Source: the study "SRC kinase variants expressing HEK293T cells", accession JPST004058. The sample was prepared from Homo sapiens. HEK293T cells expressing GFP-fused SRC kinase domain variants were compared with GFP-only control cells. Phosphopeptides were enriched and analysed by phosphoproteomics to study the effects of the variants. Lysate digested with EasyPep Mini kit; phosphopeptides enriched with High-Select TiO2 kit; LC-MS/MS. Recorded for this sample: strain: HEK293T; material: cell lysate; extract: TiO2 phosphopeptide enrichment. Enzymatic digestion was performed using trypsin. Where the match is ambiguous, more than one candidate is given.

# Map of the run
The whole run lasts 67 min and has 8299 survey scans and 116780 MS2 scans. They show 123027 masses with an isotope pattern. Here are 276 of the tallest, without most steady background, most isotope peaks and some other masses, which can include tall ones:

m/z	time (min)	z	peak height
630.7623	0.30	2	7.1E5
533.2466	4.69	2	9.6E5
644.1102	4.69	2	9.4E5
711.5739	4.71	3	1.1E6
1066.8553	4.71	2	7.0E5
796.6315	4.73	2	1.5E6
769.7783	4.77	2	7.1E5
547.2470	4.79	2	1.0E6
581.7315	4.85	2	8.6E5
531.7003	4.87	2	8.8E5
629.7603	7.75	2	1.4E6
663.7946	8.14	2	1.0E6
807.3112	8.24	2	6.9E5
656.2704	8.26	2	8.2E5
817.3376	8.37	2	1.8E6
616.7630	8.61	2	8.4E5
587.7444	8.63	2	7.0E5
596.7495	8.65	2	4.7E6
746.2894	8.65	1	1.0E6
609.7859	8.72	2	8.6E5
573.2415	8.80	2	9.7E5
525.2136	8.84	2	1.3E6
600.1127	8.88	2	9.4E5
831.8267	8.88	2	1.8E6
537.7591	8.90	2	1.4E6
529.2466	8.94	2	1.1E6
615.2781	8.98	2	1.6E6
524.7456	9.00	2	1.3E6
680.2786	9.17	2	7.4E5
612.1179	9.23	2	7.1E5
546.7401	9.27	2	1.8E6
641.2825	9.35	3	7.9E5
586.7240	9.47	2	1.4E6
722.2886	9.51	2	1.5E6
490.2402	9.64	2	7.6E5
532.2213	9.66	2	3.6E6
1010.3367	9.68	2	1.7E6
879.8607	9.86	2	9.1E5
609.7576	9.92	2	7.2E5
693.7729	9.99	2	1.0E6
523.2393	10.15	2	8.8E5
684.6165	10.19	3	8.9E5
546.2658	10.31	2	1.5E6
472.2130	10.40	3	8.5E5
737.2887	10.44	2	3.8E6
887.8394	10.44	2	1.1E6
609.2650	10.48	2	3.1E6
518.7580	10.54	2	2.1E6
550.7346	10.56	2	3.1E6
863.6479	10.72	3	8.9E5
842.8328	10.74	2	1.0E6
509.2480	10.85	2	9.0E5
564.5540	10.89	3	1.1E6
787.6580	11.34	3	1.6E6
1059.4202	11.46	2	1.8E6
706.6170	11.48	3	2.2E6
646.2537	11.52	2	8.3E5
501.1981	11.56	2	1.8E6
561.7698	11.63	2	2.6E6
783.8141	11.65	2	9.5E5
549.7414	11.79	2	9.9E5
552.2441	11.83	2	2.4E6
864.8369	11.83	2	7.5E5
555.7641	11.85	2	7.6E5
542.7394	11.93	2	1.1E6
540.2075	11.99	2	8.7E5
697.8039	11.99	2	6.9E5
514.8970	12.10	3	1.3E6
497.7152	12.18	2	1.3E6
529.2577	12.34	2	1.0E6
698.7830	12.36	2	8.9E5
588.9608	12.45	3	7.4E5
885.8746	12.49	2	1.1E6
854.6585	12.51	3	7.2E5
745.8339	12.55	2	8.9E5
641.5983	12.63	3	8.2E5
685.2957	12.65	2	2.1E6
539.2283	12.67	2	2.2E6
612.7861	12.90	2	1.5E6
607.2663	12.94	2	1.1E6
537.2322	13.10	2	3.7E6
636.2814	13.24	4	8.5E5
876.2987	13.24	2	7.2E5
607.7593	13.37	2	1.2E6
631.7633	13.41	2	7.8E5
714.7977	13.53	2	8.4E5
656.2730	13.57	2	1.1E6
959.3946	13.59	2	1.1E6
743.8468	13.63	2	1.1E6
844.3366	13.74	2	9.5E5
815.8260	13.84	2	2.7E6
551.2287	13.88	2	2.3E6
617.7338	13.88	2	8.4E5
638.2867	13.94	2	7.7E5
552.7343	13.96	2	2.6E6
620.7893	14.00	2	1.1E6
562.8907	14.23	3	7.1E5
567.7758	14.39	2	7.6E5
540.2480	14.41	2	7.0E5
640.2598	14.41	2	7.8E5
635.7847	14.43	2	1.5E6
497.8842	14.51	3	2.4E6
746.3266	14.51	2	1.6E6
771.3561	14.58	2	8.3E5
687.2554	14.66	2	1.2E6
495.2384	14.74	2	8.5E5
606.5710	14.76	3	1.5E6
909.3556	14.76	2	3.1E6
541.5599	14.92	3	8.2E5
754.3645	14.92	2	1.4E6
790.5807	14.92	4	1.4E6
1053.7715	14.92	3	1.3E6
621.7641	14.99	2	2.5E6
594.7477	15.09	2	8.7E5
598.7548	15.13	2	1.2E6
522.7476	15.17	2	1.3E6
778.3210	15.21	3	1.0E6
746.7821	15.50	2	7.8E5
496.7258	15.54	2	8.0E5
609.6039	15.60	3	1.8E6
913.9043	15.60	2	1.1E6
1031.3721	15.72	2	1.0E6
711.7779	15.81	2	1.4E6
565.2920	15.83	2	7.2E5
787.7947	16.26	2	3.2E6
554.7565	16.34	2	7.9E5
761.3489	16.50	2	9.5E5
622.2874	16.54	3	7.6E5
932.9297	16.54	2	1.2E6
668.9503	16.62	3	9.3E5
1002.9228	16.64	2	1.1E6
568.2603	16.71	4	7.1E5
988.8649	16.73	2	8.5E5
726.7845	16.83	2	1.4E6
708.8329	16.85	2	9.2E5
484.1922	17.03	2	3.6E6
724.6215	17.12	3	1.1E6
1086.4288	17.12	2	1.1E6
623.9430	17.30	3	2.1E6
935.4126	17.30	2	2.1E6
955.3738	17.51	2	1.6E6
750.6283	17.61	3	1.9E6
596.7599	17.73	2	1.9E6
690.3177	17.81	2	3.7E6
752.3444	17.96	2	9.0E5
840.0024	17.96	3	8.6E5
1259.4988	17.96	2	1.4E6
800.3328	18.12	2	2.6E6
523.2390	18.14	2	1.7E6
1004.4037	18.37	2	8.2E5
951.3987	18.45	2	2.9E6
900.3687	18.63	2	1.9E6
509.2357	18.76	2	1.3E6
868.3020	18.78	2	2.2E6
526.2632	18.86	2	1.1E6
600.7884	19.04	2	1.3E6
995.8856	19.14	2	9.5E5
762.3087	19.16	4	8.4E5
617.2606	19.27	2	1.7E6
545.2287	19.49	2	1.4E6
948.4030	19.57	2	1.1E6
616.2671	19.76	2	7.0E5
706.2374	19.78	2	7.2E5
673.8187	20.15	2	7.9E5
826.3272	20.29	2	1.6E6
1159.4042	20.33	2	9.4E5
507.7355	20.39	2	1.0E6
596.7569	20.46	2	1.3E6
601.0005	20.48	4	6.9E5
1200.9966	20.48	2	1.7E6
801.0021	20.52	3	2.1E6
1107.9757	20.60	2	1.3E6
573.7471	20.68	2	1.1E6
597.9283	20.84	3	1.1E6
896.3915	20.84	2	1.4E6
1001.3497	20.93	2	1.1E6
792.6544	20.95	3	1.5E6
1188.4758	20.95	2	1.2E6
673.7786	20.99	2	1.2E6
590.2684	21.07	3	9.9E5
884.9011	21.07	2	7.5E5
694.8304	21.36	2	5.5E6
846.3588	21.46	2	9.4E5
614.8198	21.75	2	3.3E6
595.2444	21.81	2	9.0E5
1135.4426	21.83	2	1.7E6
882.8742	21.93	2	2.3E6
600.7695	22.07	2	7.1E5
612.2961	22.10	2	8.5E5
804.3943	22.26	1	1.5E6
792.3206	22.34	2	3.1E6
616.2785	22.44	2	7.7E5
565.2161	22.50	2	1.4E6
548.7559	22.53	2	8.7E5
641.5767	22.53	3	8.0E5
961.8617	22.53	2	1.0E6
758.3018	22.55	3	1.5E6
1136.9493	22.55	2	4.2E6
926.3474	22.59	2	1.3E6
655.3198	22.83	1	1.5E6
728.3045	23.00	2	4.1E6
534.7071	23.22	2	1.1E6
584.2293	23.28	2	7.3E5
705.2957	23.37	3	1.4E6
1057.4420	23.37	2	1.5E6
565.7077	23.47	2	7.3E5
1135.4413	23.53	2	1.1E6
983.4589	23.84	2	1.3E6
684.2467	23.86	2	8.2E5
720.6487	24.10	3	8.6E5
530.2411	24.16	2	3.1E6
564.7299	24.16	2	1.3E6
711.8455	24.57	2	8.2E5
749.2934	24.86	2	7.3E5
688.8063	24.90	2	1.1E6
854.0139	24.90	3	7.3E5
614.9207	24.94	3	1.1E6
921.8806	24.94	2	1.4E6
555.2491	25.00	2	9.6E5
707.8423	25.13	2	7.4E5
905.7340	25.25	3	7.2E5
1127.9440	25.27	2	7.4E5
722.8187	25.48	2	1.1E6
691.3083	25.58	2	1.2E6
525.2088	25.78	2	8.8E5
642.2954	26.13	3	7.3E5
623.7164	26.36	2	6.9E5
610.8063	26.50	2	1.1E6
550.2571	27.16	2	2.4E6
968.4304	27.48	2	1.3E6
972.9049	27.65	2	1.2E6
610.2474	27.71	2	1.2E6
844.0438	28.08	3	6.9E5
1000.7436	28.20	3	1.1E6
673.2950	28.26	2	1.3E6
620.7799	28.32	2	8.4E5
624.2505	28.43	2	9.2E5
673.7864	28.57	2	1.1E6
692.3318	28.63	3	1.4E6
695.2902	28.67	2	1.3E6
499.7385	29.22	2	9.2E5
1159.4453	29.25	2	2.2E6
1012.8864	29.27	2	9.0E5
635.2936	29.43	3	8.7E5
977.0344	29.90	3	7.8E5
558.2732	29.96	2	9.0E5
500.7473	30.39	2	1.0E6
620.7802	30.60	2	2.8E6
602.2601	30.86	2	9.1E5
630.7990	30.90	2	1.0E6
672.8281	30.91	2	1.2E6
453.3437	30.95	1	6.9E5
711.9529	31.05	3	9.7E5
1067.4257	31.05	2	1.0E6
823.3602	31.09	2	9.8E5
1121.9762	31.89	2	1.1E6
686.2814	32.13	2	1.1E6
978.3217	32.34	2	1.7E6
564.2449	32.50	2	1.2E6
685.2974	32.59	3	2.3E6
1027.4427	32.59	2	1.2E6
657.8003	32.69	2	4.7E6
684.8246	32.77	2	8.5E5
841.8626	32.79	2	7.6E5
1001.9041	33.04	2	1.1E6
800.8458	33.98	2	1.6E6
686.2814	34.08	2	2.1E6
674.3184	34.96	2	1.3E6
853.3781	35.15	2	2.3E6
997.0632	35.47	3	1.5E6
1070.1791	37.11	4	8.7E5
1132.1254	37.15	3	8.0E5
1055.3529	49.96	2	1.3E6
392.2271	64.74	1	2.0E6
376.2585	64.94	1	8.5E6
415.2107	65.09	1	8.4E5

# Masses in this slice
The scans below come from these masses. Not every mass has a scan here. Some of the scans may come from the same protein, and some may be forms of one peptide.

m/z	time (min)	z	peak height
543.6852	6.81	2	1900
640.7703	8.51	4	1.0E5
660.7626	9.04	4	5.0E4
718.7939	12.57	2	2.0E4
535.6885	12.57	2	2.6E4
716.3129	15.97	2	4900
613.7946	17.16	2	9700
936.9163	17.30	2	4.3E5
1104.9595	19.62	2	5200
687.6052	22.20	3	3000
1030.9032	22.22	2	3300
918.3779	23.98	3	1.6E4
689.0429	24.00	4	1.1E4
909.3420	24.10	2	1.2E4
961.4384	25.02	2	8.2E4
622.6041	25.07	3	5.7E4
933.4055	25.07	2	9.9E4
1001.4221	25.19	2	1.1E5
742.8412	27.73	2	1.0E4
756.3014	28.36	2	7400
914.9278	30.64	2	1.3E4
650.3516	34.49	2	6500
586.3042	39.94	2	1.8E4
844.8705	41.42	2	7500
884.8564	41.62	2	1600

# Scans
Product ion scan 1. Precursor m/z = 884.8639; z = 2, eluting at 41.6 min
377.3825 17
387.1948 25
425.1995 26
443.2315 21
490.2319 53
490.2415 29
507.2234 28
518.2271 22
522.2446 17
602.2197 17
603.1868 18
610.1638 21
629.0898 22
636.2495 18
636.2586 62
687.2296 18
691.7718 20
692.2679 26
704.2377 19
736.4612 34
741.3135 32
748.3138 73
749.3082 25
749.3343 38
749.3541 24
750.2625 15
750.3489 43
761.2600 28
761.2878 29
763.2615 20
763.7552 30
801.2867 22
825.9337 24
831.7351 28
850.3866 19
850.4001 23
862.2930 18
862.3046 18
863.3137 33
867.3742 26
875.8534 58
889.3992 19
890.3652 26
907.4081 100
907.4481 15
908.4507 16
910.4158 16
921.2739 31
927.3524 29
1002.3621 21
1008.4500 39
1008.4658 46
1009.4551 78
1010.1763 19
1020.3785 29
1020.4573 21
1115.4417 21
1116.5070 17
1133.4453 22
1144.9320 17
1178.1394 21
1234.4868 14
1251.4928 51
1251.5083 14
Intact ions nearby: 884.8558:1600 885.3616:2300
Matched peaks: 636.2586 [y4] | 749.3343 [y5] | 850.3866 [y6] | 907.4081 [y7] | 1008.4500 [y8] | 1251.4928 [y9] | 691.7718 [y10^2] | 748.3138 [y11^2] | 387.1948 [b4] | 518.2271 [b5] | 761.2600 [b6] | 862.3046 [b7] | 1020.3785 [b9] | 1133.4453 [b10] | 889.3992 [y7-18] | 890.3652 [y7-17] | 1002.3621 [b9-18] | 1115.4417 [b10-18] | 490.2319 [a5] | 875.8534 [prec-18^2] | 603.1868 [internal-DIMY[Phospho]] | 692.2679 [y10^2 iso1]
Proposed peptides:
- GTDIMY[Phospho]TGTLDC[Carbamidomethyl]WR: 99%

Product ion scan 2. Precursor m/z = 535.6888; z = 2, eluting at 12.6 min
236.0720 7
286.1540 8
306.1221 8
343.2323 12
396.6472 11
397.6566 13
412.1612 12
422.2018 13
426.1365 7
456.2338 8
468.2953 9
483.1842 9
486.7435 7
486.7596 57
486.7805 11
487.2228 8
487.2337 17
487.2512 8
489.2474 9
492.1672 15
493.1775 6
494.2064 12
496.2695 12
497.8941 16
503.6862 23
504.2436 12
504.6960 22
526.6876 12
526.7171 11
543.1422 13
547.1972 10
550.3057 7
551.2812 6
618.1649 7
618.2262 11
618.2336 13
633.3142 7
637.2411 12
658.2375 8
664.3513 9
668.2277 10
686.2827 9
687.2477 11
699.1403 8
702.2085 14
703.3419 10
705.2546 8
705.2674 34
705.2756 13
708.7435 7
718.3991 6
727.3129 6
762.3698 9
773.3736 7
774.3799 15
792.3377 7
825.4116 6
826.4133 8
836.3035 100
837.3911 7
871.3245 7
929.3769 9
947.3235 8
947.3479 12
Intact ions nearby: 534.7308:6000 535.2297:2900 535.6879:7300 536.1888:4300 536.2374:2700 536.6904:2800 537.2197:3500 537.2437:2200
Matched peaks: 547.1972 [y3] | 618.2262 [y4] | 705.2546 [y5] | 836.3035 [y6] | 492.1672 [y7^2] | 286.1540 [y2-18] | 687.2477 [y5-18] | 503.6862 [prec-64^2] | 526.6876 [prec-18^2]
Proposed peptides:
- SM[Oxidation]MSAY[Phospho]ER: 95%

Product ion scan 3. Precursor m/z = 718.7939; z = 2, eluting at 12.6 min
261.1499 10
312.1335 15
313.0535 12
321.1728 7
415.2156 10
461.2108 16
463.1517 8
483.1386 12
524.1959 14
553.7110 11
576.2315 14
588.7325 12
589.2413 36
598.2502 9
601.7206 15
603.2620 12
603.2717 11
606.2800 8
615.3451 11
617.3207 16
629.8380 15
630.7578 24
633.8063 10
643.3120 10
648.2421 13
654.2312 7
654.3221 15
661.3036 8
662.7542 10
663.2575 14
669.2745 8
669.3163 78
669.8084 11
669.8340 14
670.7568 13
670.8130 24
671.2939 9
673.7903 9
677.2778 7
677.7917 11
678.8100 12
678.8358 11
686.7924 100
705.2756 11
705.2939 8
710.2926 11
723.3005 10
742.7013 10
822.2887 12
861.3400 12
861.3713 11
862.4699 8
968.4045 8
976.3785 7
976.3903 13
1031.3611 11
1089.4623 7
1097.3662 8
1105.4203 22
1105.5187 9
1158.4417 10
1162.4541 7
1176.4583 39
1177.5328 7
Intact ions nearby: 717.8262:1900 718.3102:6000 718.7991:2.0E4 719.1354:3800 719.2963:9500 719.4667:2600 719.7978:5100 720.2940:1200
Matched peaks: 603.2620 [y4] | 976.3785 [y7] | 1105.4203 [y8] | 1176.4583 [y9] | 588.7325 [y9^2] | 461.2108 [b4] | 576.2315 [b5] | 705.2756 [b6] | 1158.4417 [y9-18] | 677.2778 [a6] | 669.8084 [prec-98^2] | 686.7924 [prec-64^2]
Proposed peptides:
- LM[Oxidation]AEDEEGY[Phospho]RK: 99%

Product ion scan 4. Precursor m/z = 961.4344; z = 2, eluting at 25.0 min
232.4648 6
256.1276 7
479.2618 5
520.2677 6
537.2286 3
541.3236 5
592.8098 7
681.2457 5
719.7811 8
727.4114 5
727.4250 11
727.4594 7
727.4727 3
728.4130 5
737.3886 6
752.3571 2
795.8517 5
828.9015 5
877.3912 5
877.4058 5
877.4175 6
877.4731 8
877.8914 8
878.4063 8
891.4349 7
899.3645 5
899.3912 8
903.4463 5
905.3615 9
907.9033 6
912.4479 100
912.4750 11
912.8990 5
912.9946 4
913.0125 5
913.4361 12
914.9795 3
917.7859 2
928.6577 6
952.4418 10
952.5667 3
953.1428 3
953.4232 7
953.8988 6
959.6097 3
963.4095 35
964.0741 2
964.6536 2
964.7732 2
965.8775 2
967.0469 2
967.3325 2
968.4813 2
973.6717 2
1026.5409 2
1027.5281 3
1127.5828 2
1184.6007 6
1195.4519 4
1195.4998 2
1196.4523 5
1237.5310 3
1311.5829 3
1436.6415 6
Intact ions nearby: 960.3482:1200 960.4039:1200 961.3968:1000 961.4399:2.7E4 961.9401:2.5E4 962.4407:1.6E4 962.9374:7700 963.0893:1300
Matched peaks: 727.4250 [y6] | 1026.5409 [y9] | 1127.5828 [y10] | 1184.6007 [y11] | 592.8098 [y11^2] | 877.3912 [y16^2] | 256.1276 [b3] | 1195.4519 [b12] | 912.4479 [prec-98^2] | 952.4418 [prec-18^2] | 1196.4523 [b12 iso1]
Proposed peptides:
- APSDS[Phospho]SLGTPSDGRPELR: 40%
- APSDSS[Phospho]LGTPSDGRPELR: 25%
- APS[Phospho]DSSLGTPSDGRPELR: 25%
The site of the modification is ambiguous.

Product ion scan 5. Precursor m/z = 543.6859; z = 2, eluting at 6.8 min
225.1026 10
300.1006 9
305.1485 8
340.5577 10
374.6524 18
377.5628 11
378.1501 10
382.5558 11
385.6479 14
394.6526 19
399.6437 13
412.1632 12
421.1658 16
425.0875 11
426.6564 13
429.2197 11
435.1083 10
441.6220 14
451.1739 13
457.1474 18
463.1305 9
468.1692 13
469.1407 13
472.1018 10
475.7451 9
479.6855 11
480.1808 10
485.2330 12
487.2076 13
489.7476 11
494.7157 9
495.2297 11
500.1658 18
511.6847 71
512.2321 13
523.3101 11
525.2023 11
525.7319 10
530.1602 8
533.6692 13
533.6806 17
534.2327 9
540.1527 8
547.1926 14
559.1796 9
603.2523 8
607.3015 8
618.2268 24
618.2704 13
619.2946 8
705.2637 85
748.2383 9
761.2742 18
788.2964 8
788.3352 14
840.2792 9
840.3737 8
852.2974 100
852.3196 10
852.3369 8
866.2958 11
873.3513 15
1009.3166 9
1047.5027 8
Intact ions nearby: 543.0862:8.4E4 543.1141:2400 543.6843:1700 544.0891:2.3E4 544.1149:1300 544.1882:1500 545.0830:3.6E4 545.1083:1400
Relative to scan 2, the neutral mass is about 15.99 Da heavier. Recurring here: that scan's y3, y4 and y5. Shifted by that mass, divided by the ion's charge: that scan's y6 to 852.2974, y7^2 to 500.1658.
Matched peaks: 547.1926 [y3] | 618.2268 [y4] | 705.2637 [y5] | 852.2974 [y6] | 426.6564 [y6^2] | 500.1658 [y7^2] | 469.1407 [b4] | 530.1602 [y3-17] | 788.2964 [y6-64] | 394.6526 [y6-64^2] | 468.1692 [y7-64^2] | 511.6847 [prec-64^2]
Proposed peptides:
- SM[Oxidation]M[Oxidation]SAY[Phospho]ER: 99%

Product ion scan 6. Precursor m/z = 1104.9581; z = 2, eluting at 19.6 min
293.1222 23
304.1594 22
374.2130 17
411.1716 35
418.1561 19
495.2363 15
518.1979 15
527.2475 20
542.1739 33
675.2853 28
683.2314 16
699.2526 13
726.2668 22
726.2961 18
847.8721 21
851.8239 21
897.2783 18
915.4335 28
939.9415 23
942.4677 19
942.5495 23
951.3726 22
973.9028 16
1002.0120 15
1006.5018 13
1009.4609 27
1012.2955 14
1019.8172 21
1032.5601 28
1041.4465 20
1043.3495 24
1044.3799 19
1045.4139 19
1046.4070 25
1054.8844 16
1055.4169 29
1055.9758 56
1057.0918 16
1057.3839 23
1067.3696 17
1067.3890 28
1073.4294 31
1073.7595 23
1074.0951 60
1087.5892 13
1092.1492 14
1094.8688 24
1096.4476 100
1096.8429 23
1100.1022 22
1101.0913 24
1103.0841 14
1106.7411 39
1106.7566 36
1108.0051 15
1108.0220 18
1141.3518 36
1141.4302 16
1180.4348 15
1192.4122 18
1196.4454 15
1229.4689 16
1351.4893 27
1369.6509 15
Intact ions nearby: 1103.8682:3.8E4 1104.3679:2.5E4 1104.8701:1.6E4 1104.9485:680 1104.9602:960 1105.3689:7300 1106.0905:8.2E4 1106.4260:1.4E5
Matched peaks: 1055.9758 [prec-98^2] | 1096.4476 [prec-17^2]
Proposed peptides:
- QSDGQTGSPQNSNSSFSSS[Phospho]VK: 15%
- QSDGQTGSPQNSNSSFSS[Phospho]SVK: 15%
- QSDGQTGS[Phospho]PQNSNSSFSSSVK: 10%
- QSDGQTGSPQNSNSSFS[Phospho]SSVK: 10%
The site of the modification is ambiguous.

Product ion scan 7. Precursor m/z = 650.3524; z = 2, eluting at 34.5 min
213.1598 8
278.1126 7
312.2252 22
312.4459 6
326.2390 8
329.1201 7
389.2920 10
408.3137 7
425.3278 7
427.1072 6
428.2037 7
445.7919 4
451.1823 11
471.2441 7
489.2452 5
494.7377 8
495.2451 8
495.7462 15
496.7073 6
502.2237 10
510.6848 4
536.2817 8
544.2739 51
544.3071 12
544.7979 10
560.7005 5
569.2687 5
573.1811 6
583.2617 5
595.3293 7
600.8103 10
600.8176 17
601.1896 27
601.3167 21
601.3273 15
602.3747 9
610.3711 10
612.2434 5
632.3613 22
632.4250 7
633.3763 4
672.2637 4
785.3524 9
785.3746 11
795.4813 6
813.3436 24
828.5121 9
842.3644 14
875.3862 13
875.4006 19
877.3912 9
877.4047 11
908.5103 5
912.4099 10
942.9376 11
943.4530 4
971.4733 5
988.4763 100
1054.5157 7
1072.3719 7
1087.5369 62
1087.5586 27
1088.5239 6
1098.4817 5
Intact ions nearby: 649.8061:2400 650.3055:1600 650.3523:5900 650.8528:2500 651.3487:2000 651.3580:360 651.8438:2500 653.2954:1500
Matched peaks: 632.3613 [y5] | 875.3862 [y6] | 988.4763 [y7] | 494.7377 [y7^2] | 1087.5369 [y8] | 544.2739 [y8^2] | 600.8176 [y9^2] | 213.1598 [b2] | 312.2252 [b3] | 912.4099 [b7] | 569.2687 [internal-LVLY[Phospho]] | 601.1896 [internal-LY[Phospho]DE] | 601.3167 [y9^2 iso1]
Proposed peptides:
- VLVLY[Phospho]DEIKK: 50%
- VLVLY[Phospho]DELKK: 50%
The sequence fits with Ile and with Leu.

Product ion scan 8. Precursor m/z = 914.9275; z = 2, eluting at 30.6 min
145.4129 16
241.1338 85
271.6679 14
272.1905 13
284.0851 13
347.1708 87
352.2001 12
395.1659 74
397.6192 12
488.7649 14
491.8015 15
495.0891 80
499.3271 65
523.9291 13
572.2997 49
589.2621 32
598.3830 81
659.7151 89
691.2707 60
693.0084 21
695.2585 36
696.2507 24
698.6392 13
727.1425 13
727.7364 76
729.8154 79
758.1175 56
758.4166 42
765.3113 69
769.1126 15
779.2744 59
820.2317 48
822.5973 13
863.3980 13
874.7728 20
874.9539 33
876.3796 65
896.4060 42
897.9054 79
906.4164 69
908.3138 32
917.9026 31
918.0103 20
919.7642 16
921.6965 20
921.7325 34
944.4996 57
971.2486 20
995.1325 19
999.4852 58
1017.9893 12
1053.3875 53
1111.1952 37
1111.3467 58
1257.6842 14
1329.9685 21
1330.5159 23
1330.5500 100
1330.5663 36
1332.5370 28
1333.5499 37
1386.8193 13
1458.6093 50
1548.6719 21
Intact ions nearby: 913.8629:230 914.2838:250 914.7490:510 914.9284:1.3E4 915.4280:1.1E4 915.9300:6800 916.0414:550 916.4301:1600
Matched peaks: 779.2744 [y5] | 908.3138 [y6] | 1330.5159 [y10] | 1458.6093 [y11] | 729.8154 [y11^2] | 499.3271 [b5] | 906.4164 [prec-17^2]
Proposed peptides:
- GTVIKPPVEEY[Phospho]EEMK: 90%

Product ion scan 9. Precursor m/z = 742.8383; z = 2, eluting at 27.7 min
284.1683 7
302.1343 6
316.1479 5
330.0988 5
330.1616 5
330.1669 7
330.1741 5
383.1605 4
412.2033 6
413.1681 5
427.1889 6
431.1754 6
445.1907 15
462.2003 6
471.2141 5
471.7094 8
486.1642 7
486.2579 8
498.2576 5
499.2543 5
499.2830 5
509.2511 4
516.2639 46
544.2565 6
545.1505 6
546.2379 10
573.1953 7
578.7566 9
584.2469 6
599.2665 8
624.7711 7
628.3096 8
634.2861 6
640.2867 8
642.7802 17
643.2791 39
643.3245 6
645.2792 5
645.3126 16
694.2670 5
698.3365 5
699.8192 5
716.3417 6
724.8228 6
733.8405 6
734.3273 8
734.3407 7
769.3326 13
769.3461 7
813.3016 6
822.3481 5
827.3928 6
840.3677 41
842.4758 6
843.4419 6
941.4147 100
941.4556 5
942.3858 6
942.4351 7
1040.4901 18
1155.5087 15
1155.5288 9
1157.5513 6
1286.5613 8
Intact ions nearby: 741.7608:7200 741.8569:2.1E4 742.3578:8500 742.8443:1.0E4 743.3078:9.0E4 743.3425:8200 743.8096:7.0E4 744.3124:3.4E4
Matched peaks: 284.1683 [y2] | 640.2867 [y4] | 769.3326 [y5] | 840.3677 [y6] | 941.4147 [y7] | 471.2141 [y7^2] | 1040.4901 [y8] | 1155.5087 [y9] | 642.7802 [y10^2] | 330.1669 [b3] | 445.1907 [b4] | 544.2565 [b5] | 645.3126 [b6] | 716.3417 [b7] | 822.3481 [y6-18] | 462.2003 [y7-18^2] | 427.1889 [b4-18] | 698.3365 [b7-18] | 827.3928 [b8-18] | 516.2639 [a5] | 733.8405 [prec-18^2] | 734.3273 [prec-17^2] | 302.1343 [internal-TAE] | 486.1642 [internal-EY[Phospho]I] | 734.3407 [prec-18^2 iso1]
Proposed peptides:
- SLEDVTAEY[Phospho]IHK: 99%

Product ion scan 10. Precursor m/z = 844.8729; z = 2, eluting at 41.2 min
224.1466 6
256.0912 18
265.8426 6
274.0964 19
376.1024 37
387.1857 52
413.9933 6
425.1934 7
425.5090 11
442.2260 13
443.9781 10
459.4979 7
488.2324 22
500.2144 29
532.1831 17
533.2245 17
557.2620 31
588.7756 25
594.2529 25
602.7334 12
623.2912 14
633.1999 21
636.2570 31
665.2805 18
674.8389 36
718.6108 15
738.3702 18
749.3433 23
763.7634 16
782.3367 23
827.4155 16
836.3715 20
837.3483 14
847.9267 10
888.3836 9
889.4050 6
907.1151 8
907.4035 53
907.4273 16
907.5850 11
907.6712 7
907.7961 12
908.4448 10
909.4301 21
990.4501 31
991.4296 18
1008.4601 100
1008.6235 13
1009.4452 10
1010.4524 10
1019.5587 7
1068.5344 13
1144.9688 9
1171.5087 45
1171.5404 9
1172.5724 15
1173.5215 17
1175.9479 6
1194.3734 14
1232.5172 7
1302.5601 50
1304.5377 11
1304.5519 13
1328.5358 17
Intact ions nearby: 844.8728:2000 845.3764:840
Relative to scan 1, this peptide measures about 79.98 Da lighter. The peaks in common include that scan's b4, y4, y5, y7 and y8. Moved by the same mass: scan 1's b7 to 782.3367, y9 to 1171.5087.
Matched peaks: 636.2570 [y4] | 749.3433 [y5] | 907.4035 [y7] | 1008.4601 [y8] | 1171.5087 [y9] | 1302.5601 [y10] | 387.1857 [b4] | 782.3367 [b7] | 1328.5358 [b12] | 889.4050 [y7-18] | 990.4501 [y8-18] | 991.4296 [y8-17] | 256.0912 [b3-18] | 500.2144 [b5-18] | 836.3715 [prec-17^2]
Proposed peptides:
- GTDIMYTGTLDC[Carbamidomethyl]WR: 99%

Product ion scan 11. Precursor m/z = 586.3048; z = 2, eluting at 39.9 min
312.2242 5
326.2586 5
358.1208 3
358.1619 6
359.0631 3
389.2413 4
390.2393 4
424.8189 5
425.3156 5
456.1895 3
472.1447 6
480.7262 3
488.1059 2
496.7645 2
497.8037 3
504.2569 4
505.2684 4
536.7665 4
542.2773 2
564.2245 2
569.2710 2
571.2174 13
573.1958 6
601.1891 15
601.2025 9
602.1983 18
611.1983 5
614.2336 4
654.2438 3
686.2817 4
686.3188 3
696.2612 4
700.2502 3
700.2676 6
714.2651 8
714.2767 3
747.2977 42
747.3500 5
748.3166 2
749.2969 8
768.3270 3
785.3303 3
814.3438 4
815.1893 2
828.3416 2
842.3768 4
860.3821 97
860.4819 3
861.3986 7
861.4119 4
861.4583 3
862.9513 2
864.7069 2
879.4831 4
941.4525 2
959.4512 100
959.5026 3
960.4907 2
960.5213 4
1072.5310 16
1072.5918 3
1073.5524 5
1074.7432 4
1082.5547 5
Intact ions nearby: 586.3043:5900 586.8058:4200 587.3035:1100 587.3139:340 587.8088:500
Matched peaks: 389.2413 [y3] | 504.2569 [y4] | 747.2977 [y5] | 860.3821 [y6] | 959.4512 [y7] | 1072.5310 [y8] | 536.7665 [y8^2] | 312.2242 [b3] | 425.3156 [b4] | 842.3768 [y6-18] | 941.4525 [y7-18] | 358.1619 [internal-DEI] | 359.0631 [internal-Y[Phospho]D] | 456.1895 [internal-VLY[Phospho]] | 488.1059 [internal-Y[Phospho]DE] | 569.2710 [internal-LVLY[Phospho]] | 571.2174 [internal-VLY[Phospho]D] | 601.1891 [internal-LY[Phospho]DE]
Proposed peptides:
- VLVLY[Phospho]DEIK: 50%
- VLVLY[Phospho]DELK: 50%
The sequence fits with Ile and with Leu.

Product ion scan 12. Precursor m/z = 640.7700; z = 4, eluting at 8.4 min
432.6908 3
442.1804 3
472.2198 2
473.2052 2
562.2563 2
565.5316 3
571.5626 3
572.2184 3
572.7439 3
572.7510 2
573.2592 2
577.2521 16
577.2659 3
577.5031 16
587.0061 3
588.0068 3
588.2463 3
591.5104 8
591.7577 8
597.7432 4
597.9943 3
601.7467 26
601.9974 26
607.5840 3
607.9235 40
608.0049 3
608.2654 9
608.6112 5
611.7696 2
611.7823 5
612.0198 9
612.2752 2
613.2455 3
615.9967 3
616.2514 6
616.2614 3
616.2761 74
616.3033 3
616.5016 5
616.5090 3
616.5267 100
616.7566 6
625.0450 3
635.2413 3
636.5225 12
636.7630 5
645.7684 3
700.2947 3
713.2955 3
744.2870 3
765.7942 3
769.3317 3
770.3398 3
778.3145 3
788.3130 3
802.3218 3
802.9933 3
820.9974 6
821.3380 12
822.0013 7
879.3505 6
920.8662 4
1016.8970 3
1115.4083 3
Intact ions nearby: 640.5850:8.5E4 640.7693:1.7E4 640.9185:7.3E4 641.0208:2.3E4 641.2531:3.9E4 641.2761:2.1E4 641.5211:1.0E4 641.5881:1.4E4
Matched peaks: 613.2455 [y4] | 442.1804 [y10^3] | 920.8662 [y16^2] | 601.7467 [y22^4] | 820.9974 [y23^3] | 615.9967 [y23^4] | 1115.4083 [b22^2] | 616.2761 [prec-98^4] | 636.5225 [prec-17^4] | 601.9974 [y22^4 iso1] | 616.2514 [y23^4 iso1] | 821.3380 [y23^3 iso1]
Proposed peptides:
- VGPGNHGTEGSGGERHSDTDS[Phospho]DRR: 25%
- VGPGNHGTEGS[Phospho]GGERHSDTDSDRR: 15%
- VGPGNHGTEGSGGERHS[Phospho]DTDSDRR: 15%
The site of the modification is ambiguous.

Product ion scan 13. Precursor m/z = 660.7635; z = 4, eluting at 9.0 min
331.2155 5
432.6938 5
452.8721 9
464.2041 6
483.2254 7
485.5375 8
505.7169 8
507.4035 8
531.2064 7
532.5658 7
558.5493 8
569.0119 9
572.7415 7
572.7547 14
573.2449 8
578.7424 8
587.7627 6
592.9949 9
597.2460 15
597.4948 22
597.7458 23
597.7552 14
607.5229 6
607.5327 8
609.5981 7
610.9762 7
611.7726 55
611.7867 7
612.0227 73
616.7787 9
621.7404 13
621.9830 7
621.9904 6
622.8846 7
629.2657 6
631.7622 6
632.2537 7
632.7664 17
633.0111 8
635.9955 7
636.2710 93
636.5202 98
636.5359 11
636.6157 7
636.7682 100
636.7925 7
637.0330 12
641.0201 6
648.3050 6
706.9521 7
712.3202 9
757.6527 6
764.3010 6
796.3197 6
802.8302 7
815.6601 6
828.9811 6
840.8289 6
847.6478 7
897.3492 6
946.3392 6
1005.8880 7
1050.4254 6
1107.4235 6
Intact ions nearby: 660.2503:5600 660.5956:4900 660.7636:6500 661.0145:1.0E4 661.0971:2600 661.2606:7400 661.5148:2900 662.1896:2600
Matched peaks: 331.2155 [y2] | 648.3050 [y5] | 432.6938 [y7^2] | 621.7404 [y22^4] | 847.6478 [y23^3] | 635.9955 [y23^4] | 946.3392 [b18^2] | 796.3197 [b16-98^2] | 897.3492 [b18-98^2] | 636.2710 [prec-98^4] | 621.9904 [y22^4 iso1] | 636.5202 [prec-98^4 iso1] | 636.7682 [prec-98^4 iso2]
Proposed peptides:
- VGPGNHGT[Phospho]EGS[Phospho]GGERHSDTDSDRR: 45%
- VGPGNHGTEGS[Phospho]GGERHS[Phospho]DTDSDRR: 20%
- VGPGNHGT[Phospho]EGSGGERHS[Phospho]DTDSDRR: 20%
The site of the modification is ambiguous.

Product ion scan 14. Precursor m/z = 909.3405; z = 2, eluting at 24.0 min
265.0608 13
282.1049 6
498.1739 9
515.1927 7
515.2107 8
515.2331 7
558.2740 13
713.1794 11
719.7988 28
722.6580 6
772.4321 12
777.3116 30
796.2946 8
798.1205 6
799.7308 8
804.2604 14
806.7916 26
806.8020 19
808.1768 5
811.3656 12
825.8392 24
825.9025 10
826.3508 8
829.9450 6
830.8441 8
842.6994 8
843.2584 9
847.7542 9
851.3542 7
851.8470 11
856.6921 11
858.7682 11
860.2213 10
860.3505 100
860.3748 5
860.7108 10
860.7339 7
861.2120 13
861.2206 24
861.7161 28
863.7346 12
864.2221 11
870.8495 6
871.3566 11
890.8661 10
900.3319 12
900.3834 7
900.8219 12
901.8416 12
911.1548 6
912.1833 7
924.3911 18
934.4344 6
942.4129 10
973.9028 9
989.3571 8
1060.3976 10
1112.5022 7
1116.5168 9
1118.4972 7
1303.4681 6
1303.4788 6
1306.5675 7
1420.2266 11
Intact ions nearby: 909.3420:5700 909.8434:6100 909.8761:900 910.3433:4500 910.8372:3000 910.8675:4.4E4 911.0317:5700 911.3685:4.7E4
Matched peaks: 515.1927 [y3] | 942.4129 [y7] | 719.7988 [y10^2] | 777.3116 [y11^2] | 825.8392 [y12^2] | 265.0608 [b2] | 989.3571 [b7] | 1060.3976 [b8] | 1303.4788 [b10] | 498.1739 [y3-17] | 924.3911 [y7-18] | 282.1049 [b3-98] | 860.3505 [prec-98^2] | 900.3319 [prec-18^2] | 900.8219 [prec-17^2]
Proposed peptides:
- S[Phospho]PDPY[Phospho]RLAQDPY[Phospho]R: 98%

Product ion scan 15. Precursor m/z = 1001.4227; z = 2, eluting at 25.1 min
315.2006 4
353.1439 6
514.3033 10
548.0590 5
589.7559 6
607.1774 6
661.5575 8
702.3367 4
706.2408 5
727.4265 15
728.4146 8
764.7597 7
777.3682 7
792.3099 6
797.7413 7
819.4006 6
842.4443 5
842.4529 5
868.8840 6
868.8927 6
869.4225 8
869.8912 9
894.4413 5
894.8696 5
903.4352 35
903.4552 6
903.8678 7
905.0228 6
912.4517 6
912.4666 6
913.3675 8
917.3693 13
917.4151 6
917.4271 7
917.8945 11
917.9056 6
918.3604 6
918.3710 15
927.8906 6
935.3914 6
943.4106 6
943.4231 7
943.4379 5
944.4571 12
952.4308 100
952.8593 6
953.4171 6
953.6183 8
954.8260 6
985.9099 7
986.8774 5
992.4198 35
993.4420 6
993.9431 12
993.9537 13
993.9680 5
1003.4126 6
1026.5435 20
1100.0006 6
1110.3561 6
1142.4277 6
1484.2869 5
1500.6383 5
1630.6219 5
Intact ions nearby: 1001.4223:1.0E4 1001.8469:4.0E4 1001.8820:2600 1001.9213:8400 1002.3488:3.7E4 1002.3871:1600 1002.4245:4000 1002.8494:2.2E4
Matched peaks: 514.3033 [y4] | 727.4265 [y6] | 842.4443 [y7] | 1026.5435 [y9] | 917.3693 [y16^2] | 912.4517 [y8-17] | 353.1439 [b4-98] | 607.1774 [b6-18] | 952.4308 [prec-98^2] | 992.4198 [prec-18^2]
Proposed peptides:
- APS[Phospho]DSSLGT[Phospho]PSDGRPELR: 20%
- APS[Phospho]DSS[Phospho]LGTPSDGRPELR: 15%
- APSDS[Phospho]S[Phospho]LGTPSDGRPELR: 15%
- APS[Phospho]DS[Phospho]SLGTPSDGRPELR: 10%
The site of the modification is ambiguous.

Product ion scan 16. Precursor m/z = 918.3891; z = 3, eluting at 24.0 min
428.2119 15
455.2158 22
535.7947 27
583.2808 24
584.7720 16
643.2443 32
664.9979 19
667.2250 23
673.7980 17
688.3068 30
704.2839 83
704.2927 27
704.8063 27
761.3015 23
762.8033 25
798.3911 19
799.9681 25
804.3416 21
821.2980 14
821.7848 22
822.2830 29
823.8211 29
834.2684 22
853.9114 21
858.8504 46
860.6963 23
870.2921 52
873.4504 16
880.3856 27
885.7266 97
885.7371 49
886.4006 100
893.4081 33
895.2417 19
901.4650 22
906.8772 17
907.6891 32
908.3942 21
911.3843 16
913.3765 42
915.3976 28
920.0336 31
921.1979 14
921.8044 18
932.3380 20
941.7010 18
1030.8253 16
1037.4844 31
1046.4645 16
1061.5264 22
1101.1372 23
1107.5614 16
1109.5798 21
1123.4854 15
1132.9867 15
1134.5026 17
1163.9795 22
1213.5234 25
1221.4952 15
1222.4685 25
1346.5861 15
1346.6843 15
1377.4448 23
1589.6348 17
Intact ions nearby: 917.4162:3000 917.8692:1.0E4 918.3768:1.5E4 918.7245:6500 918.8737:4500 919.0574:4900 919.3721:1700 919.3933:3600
Matched peaks: 911.3843 [y7] | 704.2839 [y10^2] | 858.8504 [y13^2] | 915.3976 [y14^2] | 428.2119 [b4] | 1037.4844 [b8] | 1346.5861 [b11] | 673.7980 [b11^2] | 1132.9867 [b18^2] | 906.8772 [y14-17^2] | 913.3765 [b14-17^2] | 885.7266 [prec-98^3]
Proposed peptides:
- LAQDPY[Phospho]RLGHDPY[Phospho]RLGHDAY[Phospho]R: 60%

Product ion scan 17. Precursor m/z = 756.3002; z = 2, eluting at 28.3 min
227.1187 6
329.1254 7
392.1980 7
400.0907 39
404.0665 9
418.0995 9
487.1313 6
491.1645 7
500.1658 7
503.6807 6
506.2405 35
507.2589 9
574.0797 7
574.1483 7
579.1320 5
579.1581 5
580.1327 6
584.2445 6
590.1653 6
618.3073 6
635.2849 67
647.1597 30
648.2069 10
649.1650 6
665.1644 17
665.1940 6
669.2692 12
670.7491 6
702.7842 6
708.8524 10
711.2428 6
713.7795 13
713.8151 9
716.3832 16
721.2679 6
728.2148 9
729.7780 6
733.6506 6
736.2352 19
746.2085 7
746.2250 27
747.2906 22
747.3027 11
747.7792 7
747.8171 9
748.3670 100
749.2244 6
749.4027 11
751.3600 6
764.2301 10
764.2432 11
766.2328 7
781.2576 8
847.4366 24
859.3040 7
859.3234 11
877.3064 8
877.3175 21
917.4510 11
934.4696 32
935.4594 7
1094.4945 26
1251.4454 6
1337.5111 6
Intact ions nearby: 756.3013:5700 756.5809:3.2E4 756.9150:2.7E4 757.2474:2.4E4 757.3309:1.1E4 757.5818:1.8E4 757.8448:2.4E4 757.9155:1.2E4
Matched peaks: 392.1980 [y3] | 506.2405 [y4] | 635.2849 [y5] | 748.3670 [y6] | 847.4366 [y7] | 934.4696 [y8] | 1094.4945 [y9] | 669.2692 [y10^2] | 418.0995 [b3] | 665.1644 [b5] | 764.2301 [b6] | 877.3175 [b7] | 1251.4454 [b10] | 400.0907 [b3-18] | 647.1597 [b5-18] | 746.2250 [b6-18] | 859.3040 [b7-18] | 736.2352 [a6] | 747.2906 [prec-18^2] | 404.0665 [internal-Y[Phospho]C[Carbamidomethyl]] | 590.1653 [internal-Y[Phospho]C[Carbamidomethyl]SV]
Proposed peptides:
- SSY[Phospho]C[Carbamidomethyl]SVIENMNK: 99%

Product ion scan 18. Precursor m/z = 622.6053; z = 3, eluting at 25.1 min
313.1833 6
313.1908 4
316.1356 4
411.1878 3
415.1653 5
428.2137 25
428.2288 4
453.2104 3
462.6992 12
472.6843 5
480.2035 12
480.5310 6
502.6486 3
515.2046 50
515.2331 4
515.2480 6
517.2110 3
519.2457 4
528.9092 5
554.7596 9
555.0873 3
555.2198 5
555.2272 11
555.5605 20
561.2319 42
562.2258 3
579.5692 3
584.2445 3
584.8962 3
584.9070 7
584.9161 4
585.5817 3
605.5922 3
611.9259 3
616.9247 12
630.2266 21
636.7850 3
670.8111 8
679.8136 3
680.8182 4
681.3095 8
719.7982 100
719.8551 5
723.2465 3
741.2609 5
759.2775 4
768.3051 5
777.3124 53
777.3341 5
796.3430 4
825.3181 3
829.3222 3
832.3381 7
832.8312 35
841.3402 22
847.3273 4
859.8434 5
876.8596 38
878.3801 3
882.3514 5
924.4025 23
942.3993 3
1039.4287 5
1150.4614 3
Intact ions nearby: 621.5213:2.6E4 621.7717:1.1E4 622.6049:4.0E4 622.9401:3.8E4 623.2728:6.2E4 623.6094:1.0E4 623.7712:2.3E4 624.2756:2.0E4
Matched peaks: 515.2046 [y3] | 630.2266 [y4] | 829.3222 [y6] | 415.1653 [y6^2] | 942.3993 [y7] | 719.7982 [y10^2] | 777.3124 [y11^2] | 841.3402 [y12^2] | 561.2319 [y12^3] | 876.8596 [y13^2] | 584.9070 [y13^3] | 313.1833 [b3] | 428.2137 [b4] | 768.3051 [b6] | 924.4025 [b7] | 462.6992 [b7^2] | 519.2457 [b8^2] | 554.7596 [b9^2] | 741.2609 [y5-17] | 832.3381 [y12-18^2] | 832.8312 [y12-17^2] | 411.1878 [b4-17] | 616.9247 [prec-17^3] | 681.3095 [internal-PY[Phospho]RLA]
Proposed peptides:
- LAQDPY[Phospho]RLAQDPY[Phospho]R: 99%

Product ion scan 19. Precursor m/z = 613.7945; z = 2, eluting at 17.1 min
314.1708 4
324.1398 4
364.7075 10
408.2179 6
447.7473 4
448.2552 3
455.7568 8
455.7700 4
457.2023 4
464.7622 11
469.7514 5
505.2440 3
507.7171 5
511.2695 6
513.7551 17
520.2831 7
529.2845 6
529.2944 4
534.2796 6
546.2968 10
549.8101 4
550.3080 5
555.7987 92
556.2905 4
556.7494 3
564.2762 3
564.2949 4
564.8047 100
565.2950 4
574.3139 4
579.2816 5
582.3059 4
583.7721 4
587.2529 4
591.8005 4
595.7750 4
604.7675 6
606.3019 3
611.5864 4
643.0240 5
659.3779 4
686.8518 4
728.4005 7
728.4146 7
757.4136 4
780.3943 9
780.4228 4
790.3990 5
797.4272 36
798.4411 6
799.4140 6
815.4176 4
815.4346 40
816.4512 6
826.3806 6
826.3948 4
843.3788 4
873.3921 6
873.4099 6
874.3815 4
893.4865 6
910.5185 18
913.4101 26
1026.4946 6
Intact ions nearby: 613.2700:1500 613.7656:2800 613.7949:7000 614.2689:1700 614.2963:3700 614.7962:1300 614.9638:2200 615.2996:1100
Matched peaks: 546.2968 [y4] | 659.3779 [y5] | 826.3806 [y6] | 913.4101 [y7] | 457.2023 [y7^2] | 1026.4946 [y8] | 513.7551 [y8^2] | 314.1708 [b3] | 728.4005 [y6-98] | 364.7075 [y6-98^2] | 815.4346 [y7-98] | 408.2179 [y7-98^2] | 464.7622 [y8-98^2] | 505.2440 [y8-17^2] | 529.2845 [y9-98^2] | 564.8047 [prec-98^2]
Proposed peptides:
- AEISS[Phospho]IRENK: 99%

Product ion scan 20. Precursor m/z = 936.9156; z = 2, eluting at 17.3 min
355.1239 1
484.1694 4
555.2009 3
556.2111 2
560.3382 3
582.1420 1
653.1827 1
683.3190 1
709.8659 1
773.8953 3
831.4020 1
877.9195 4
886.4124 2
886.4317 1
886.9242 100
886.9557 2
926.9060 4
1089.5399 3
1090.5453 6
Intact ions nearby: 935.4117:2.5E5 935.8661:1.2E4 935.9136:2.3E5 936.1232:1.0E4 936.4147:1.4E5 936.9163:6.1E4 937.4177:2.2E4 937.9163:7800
Matched peaks: 653.1827 [b5] | 555.2009 [b5-98]
Proposed peptides:
- HS[Phospho]C[Carbamidomethyl]STKTQSSLDADKK: 20%
- HSC[Carbamidomethyl]S[Phospho]TKTQSSLDADKK: 15%
- HSC[Carbamidomethyl]ST[Phospho]KTQSSLDADKK: 10%
- HSC[Carbamidomethyl]STKTQS[Phospho]SLDADKK: 5%
The site of the modification is ambiguous.

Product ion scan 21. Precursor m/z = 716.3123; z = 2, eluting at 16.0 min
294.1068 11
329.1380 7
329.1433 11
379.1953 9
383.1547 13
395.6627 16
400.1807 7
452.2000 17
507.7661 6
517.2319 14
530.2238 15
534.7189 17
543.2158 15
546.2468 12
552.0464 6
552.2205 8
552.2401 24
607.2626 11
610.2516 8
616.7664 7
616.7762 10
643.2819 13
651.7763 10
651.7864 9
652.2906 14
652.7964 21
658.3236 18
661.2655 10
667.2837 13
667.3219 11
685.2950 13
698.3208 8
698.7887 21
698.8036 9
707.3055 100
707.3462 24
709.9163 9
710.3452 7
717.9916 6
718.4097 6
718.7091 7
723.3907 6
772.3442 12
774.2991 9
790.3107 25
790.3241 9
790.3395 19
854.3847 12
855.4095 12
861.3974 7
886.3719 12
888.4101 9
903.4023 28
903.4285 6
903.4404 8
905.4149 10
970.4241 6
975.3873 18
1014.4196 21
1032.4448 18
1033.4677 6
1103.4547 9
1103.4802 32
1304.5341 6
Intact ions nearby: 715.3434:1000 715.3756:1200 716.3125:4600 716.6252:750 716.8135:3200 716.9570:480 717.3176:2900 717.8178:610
Matched peaks: 546.2468 [y3] | 661.2655 [y4] | 790.3107 [y5] | 395.6627 [y5^2] | 903.4023 [y6] | 452.2000 [y6^2] | 1032.4448 [y7] | 1103.4802 [y8] | 552.2401 [y8^2] | 651.7864 [y10^2] | 329.1433 [b3] | 400.1807 [b4] | 886.3719 [b8] | 1014.4196 [y7-18] | 607.2626 [y9-18^2] | 643.2819 [y10-17^2] | 383.1547 [b4-17] | 667.3219 [prec-98^2] | 707.3055 [prec-18^2] | 652.2906 [y10^2 iso1] | 652.7964 [y10^2 iso2]
Proposed peptides:
- EAQAELEDY[Phospho]RK: 99%

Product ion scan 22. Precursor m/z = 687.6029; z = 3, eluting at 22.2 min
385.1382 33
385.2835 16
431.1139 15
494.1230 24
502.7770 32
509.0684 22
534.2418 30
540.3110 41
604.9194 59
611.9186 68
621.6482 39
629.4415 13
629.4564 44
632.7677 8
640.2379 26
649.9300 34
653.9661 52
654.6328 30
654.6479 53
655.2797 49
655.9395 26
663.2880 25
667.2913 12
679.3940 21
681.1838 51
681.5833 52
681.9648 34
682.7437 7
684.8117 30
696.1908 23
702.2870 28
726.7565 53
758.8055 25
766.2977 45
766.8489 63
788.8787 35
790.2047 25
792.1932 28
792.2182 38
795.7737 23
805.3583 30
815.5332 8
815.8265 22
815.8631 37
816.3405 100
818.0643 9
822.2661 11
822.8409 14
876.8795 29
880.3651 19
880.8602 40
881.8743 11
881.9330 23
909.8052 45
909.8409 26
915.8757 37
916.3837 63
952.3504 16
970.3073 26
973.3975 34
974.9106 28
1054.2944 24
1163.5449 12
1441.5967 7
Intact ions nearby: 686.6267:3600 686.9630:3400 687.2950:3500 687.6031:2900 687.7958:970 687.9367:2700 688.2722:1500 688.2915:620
Matched peaks: 534.2418 [y4] | 663.2880 [y5] | 952.3504 [y7] | 766.2977 [y11^2] | 815.8265 [y12^2] | 880.3651 [y13^2] | 915.8757 [y14^2] | 973.3975 [y15^2] | 766.8489 [y12-98^2] | 916.3837 [y14^2 iso1]
Proposed peptides:
- DDAEVERLT[Phospho]C[Carbamidomethyl]EEEEEK: 90%

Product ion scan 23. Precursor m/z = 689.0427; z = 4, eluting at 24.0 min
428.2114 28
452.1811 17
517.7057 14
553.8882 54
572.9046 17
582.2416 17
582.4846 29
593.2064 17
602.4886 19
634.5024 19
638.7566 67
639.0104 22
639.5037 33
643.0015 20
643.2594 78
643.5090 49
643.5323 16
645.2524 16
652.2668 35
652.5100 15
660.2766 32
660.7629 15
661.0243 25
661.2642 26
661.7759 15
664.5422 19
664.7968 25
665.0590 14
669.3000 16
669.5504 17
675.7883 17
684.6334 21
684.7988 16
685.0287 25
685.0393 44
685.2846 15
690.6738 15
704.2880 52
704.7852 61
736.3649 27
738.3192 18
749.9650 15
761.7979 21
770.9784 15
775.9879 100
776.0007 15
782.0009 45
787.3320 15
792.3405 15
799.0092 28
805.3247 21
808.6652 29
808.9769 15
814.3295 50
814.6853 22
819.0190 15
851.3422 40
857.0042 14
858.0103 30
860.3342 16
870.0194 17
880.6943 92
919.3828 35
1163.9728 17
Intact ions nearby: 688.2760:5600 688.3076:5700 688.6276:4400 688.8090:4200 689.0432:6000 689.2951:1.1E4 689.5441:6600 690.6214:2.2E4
Matched peaks: 704.2880 [y10^2] | 761.7979 [y11^2] | 553.8882 [y12^3] | 572.9046 [y13^3] | 775.9879 [y17^3] | 814.3295 [y18^3] | 857.0042 [y19^3] | 880.6943 [y20^3] | 428.2114 [b4] | 664.7968 [b11-18^2] | 664.5422 [prec-98^4] | 704.7852 [y10^2 iso1]
Proposed peptides:
- LAQDPY[Phospho]RLGHDPY[Phospho]RLGHDAY[Phospho]R: 50%

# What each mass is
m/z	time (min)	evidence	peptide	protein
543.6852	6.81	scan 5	SM[Oxidation]M[Oxidation]SAY[Phospho]ER	SON
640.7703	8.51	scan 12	VGPGNHGTEGSGGERHSDTDS[Phospho]DRR (only a guess)	SEC62, if the peptide is right
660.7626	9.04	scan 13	VGPGNHGT[Phospho]EGS[Phospho]GGERHSDTDSDRR (site uncertain)	SEC62
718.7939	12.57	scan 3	LM[Oxidation]AEDEEGY[Phospho]RK	SMARCA4 (or a close relative)
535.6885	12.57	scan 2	SM[Oxidation]MSAY[Phospho]ER	SON
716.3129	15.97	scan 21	EAQAELEDY[Phospho]RK	RAI14
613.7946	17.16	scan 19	AEISS[Phospho]IRENK	RAI14
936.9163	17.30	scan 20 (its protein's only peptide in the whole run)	HS[Phospho]C[Carbamidomethyl]STKTQSSLDADKK (only a guess)	SOCS5, if the peptide is right (rests on one peptide)
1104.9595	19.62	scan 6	QSDGQTGSPQNSNSSFSSS[Phospho]VK (only a guess)	ASXL2, if the peptide is right
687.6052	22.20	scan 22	DDAEVERLT[Phospho]C[Carbamidomethyl]EEEEEK	SMARCA4 (or a close relative)
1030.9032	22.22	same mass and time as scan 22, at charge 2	DDAEVERLT[Phospho]C[Carbamidomethyl]EEEEEK	SMARCA4 (or a close relative)
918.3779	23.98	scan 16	LAQDPY[Phospho]RLGHDPY[Phospho]RLGHDAY[Phospho]R (uncertain)	SON, if the peptide is right
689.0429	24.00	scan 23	LAQDPY[Phospho]RLGHDPY[Phospho]RLGHDAY[Phospho]R (uncertain)	SON, if the peptide is right
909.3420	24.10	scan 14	S[Phospho]PDPY[Phospho]RLAQDPY[Phospho]R	SON
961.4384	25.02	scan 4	APSDS[Phospho]SLGTPSDGRPELR (site uncertain)	TRIP10
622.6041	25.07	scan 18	LAQDPY[Phospho]RLAQDPY[Phospho]R	SON
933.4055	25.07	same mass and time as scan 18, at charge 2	LAQDPY[Phospho]RLAQDPY[Phospho]R	SON
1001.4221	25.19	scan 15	APS[Phospho]DSSLGT[Phospho]PSDGRPELR (only a guess)	TRIP10, if the peptide is right
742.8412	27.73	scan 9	SLEDVTAEY[Phospho]IHK	RAI14
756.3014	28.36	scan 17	SSY[Phospho]C[Carbamidomethyl]SVIENMNK	RAI14
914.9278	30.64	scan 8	GTVIKPPVEEY[Phospho]EEMK	RAI14
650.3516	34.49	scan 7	VLVLY[Phospho]DEIKK (I or L uncertain)	SLC25A5 (or a close relative)
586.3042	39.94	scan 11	VLVLY[Phospho]DEIK (I or L uncertain)	SLC25A5 (or a close relative)
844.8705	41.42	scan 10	GTDIMYTGTLDC[Carbamidomethyl]WR	SLC25A5
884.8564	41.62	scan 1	GTDIMY[Phospho]TGTLDC[Carbamidomethyl]WR	SLC25A5

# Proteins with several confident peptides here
- Scans 1, 7, 10 and 11: 3 peptides of ADP/ATP translocase 2 (SLC25A5, P05141). These scans cover residues 246-259 and 287-296 of its 298 residues. 2 of the peptides could also come from a close relative.
- Scans 2, 5, 14 and 18: 3 peptides of Protein SON (SON, P18583). These scans cover residues 910-929 and 1032-1039 of its 2426 residues. Scans 16 and 23 may belong here too.
- Scans 3 and 22: 2 peptides of SWI/SNF-related matrix-associated actin-dependent regulator of chromatin subfamily A member 4 (SMARCA4, P51532). These scans cover residues 530-540 and 1350-1365 of its 1647 residues. Each could also come from a close relative.
- Scans 8, 9, 17, 19 and 21: 5 peptides of Ankycorbin (RAI14, Q9P0K7). These scans cover residues 314-323, 566-592, 654-664 and 667-678 of its 980 residues.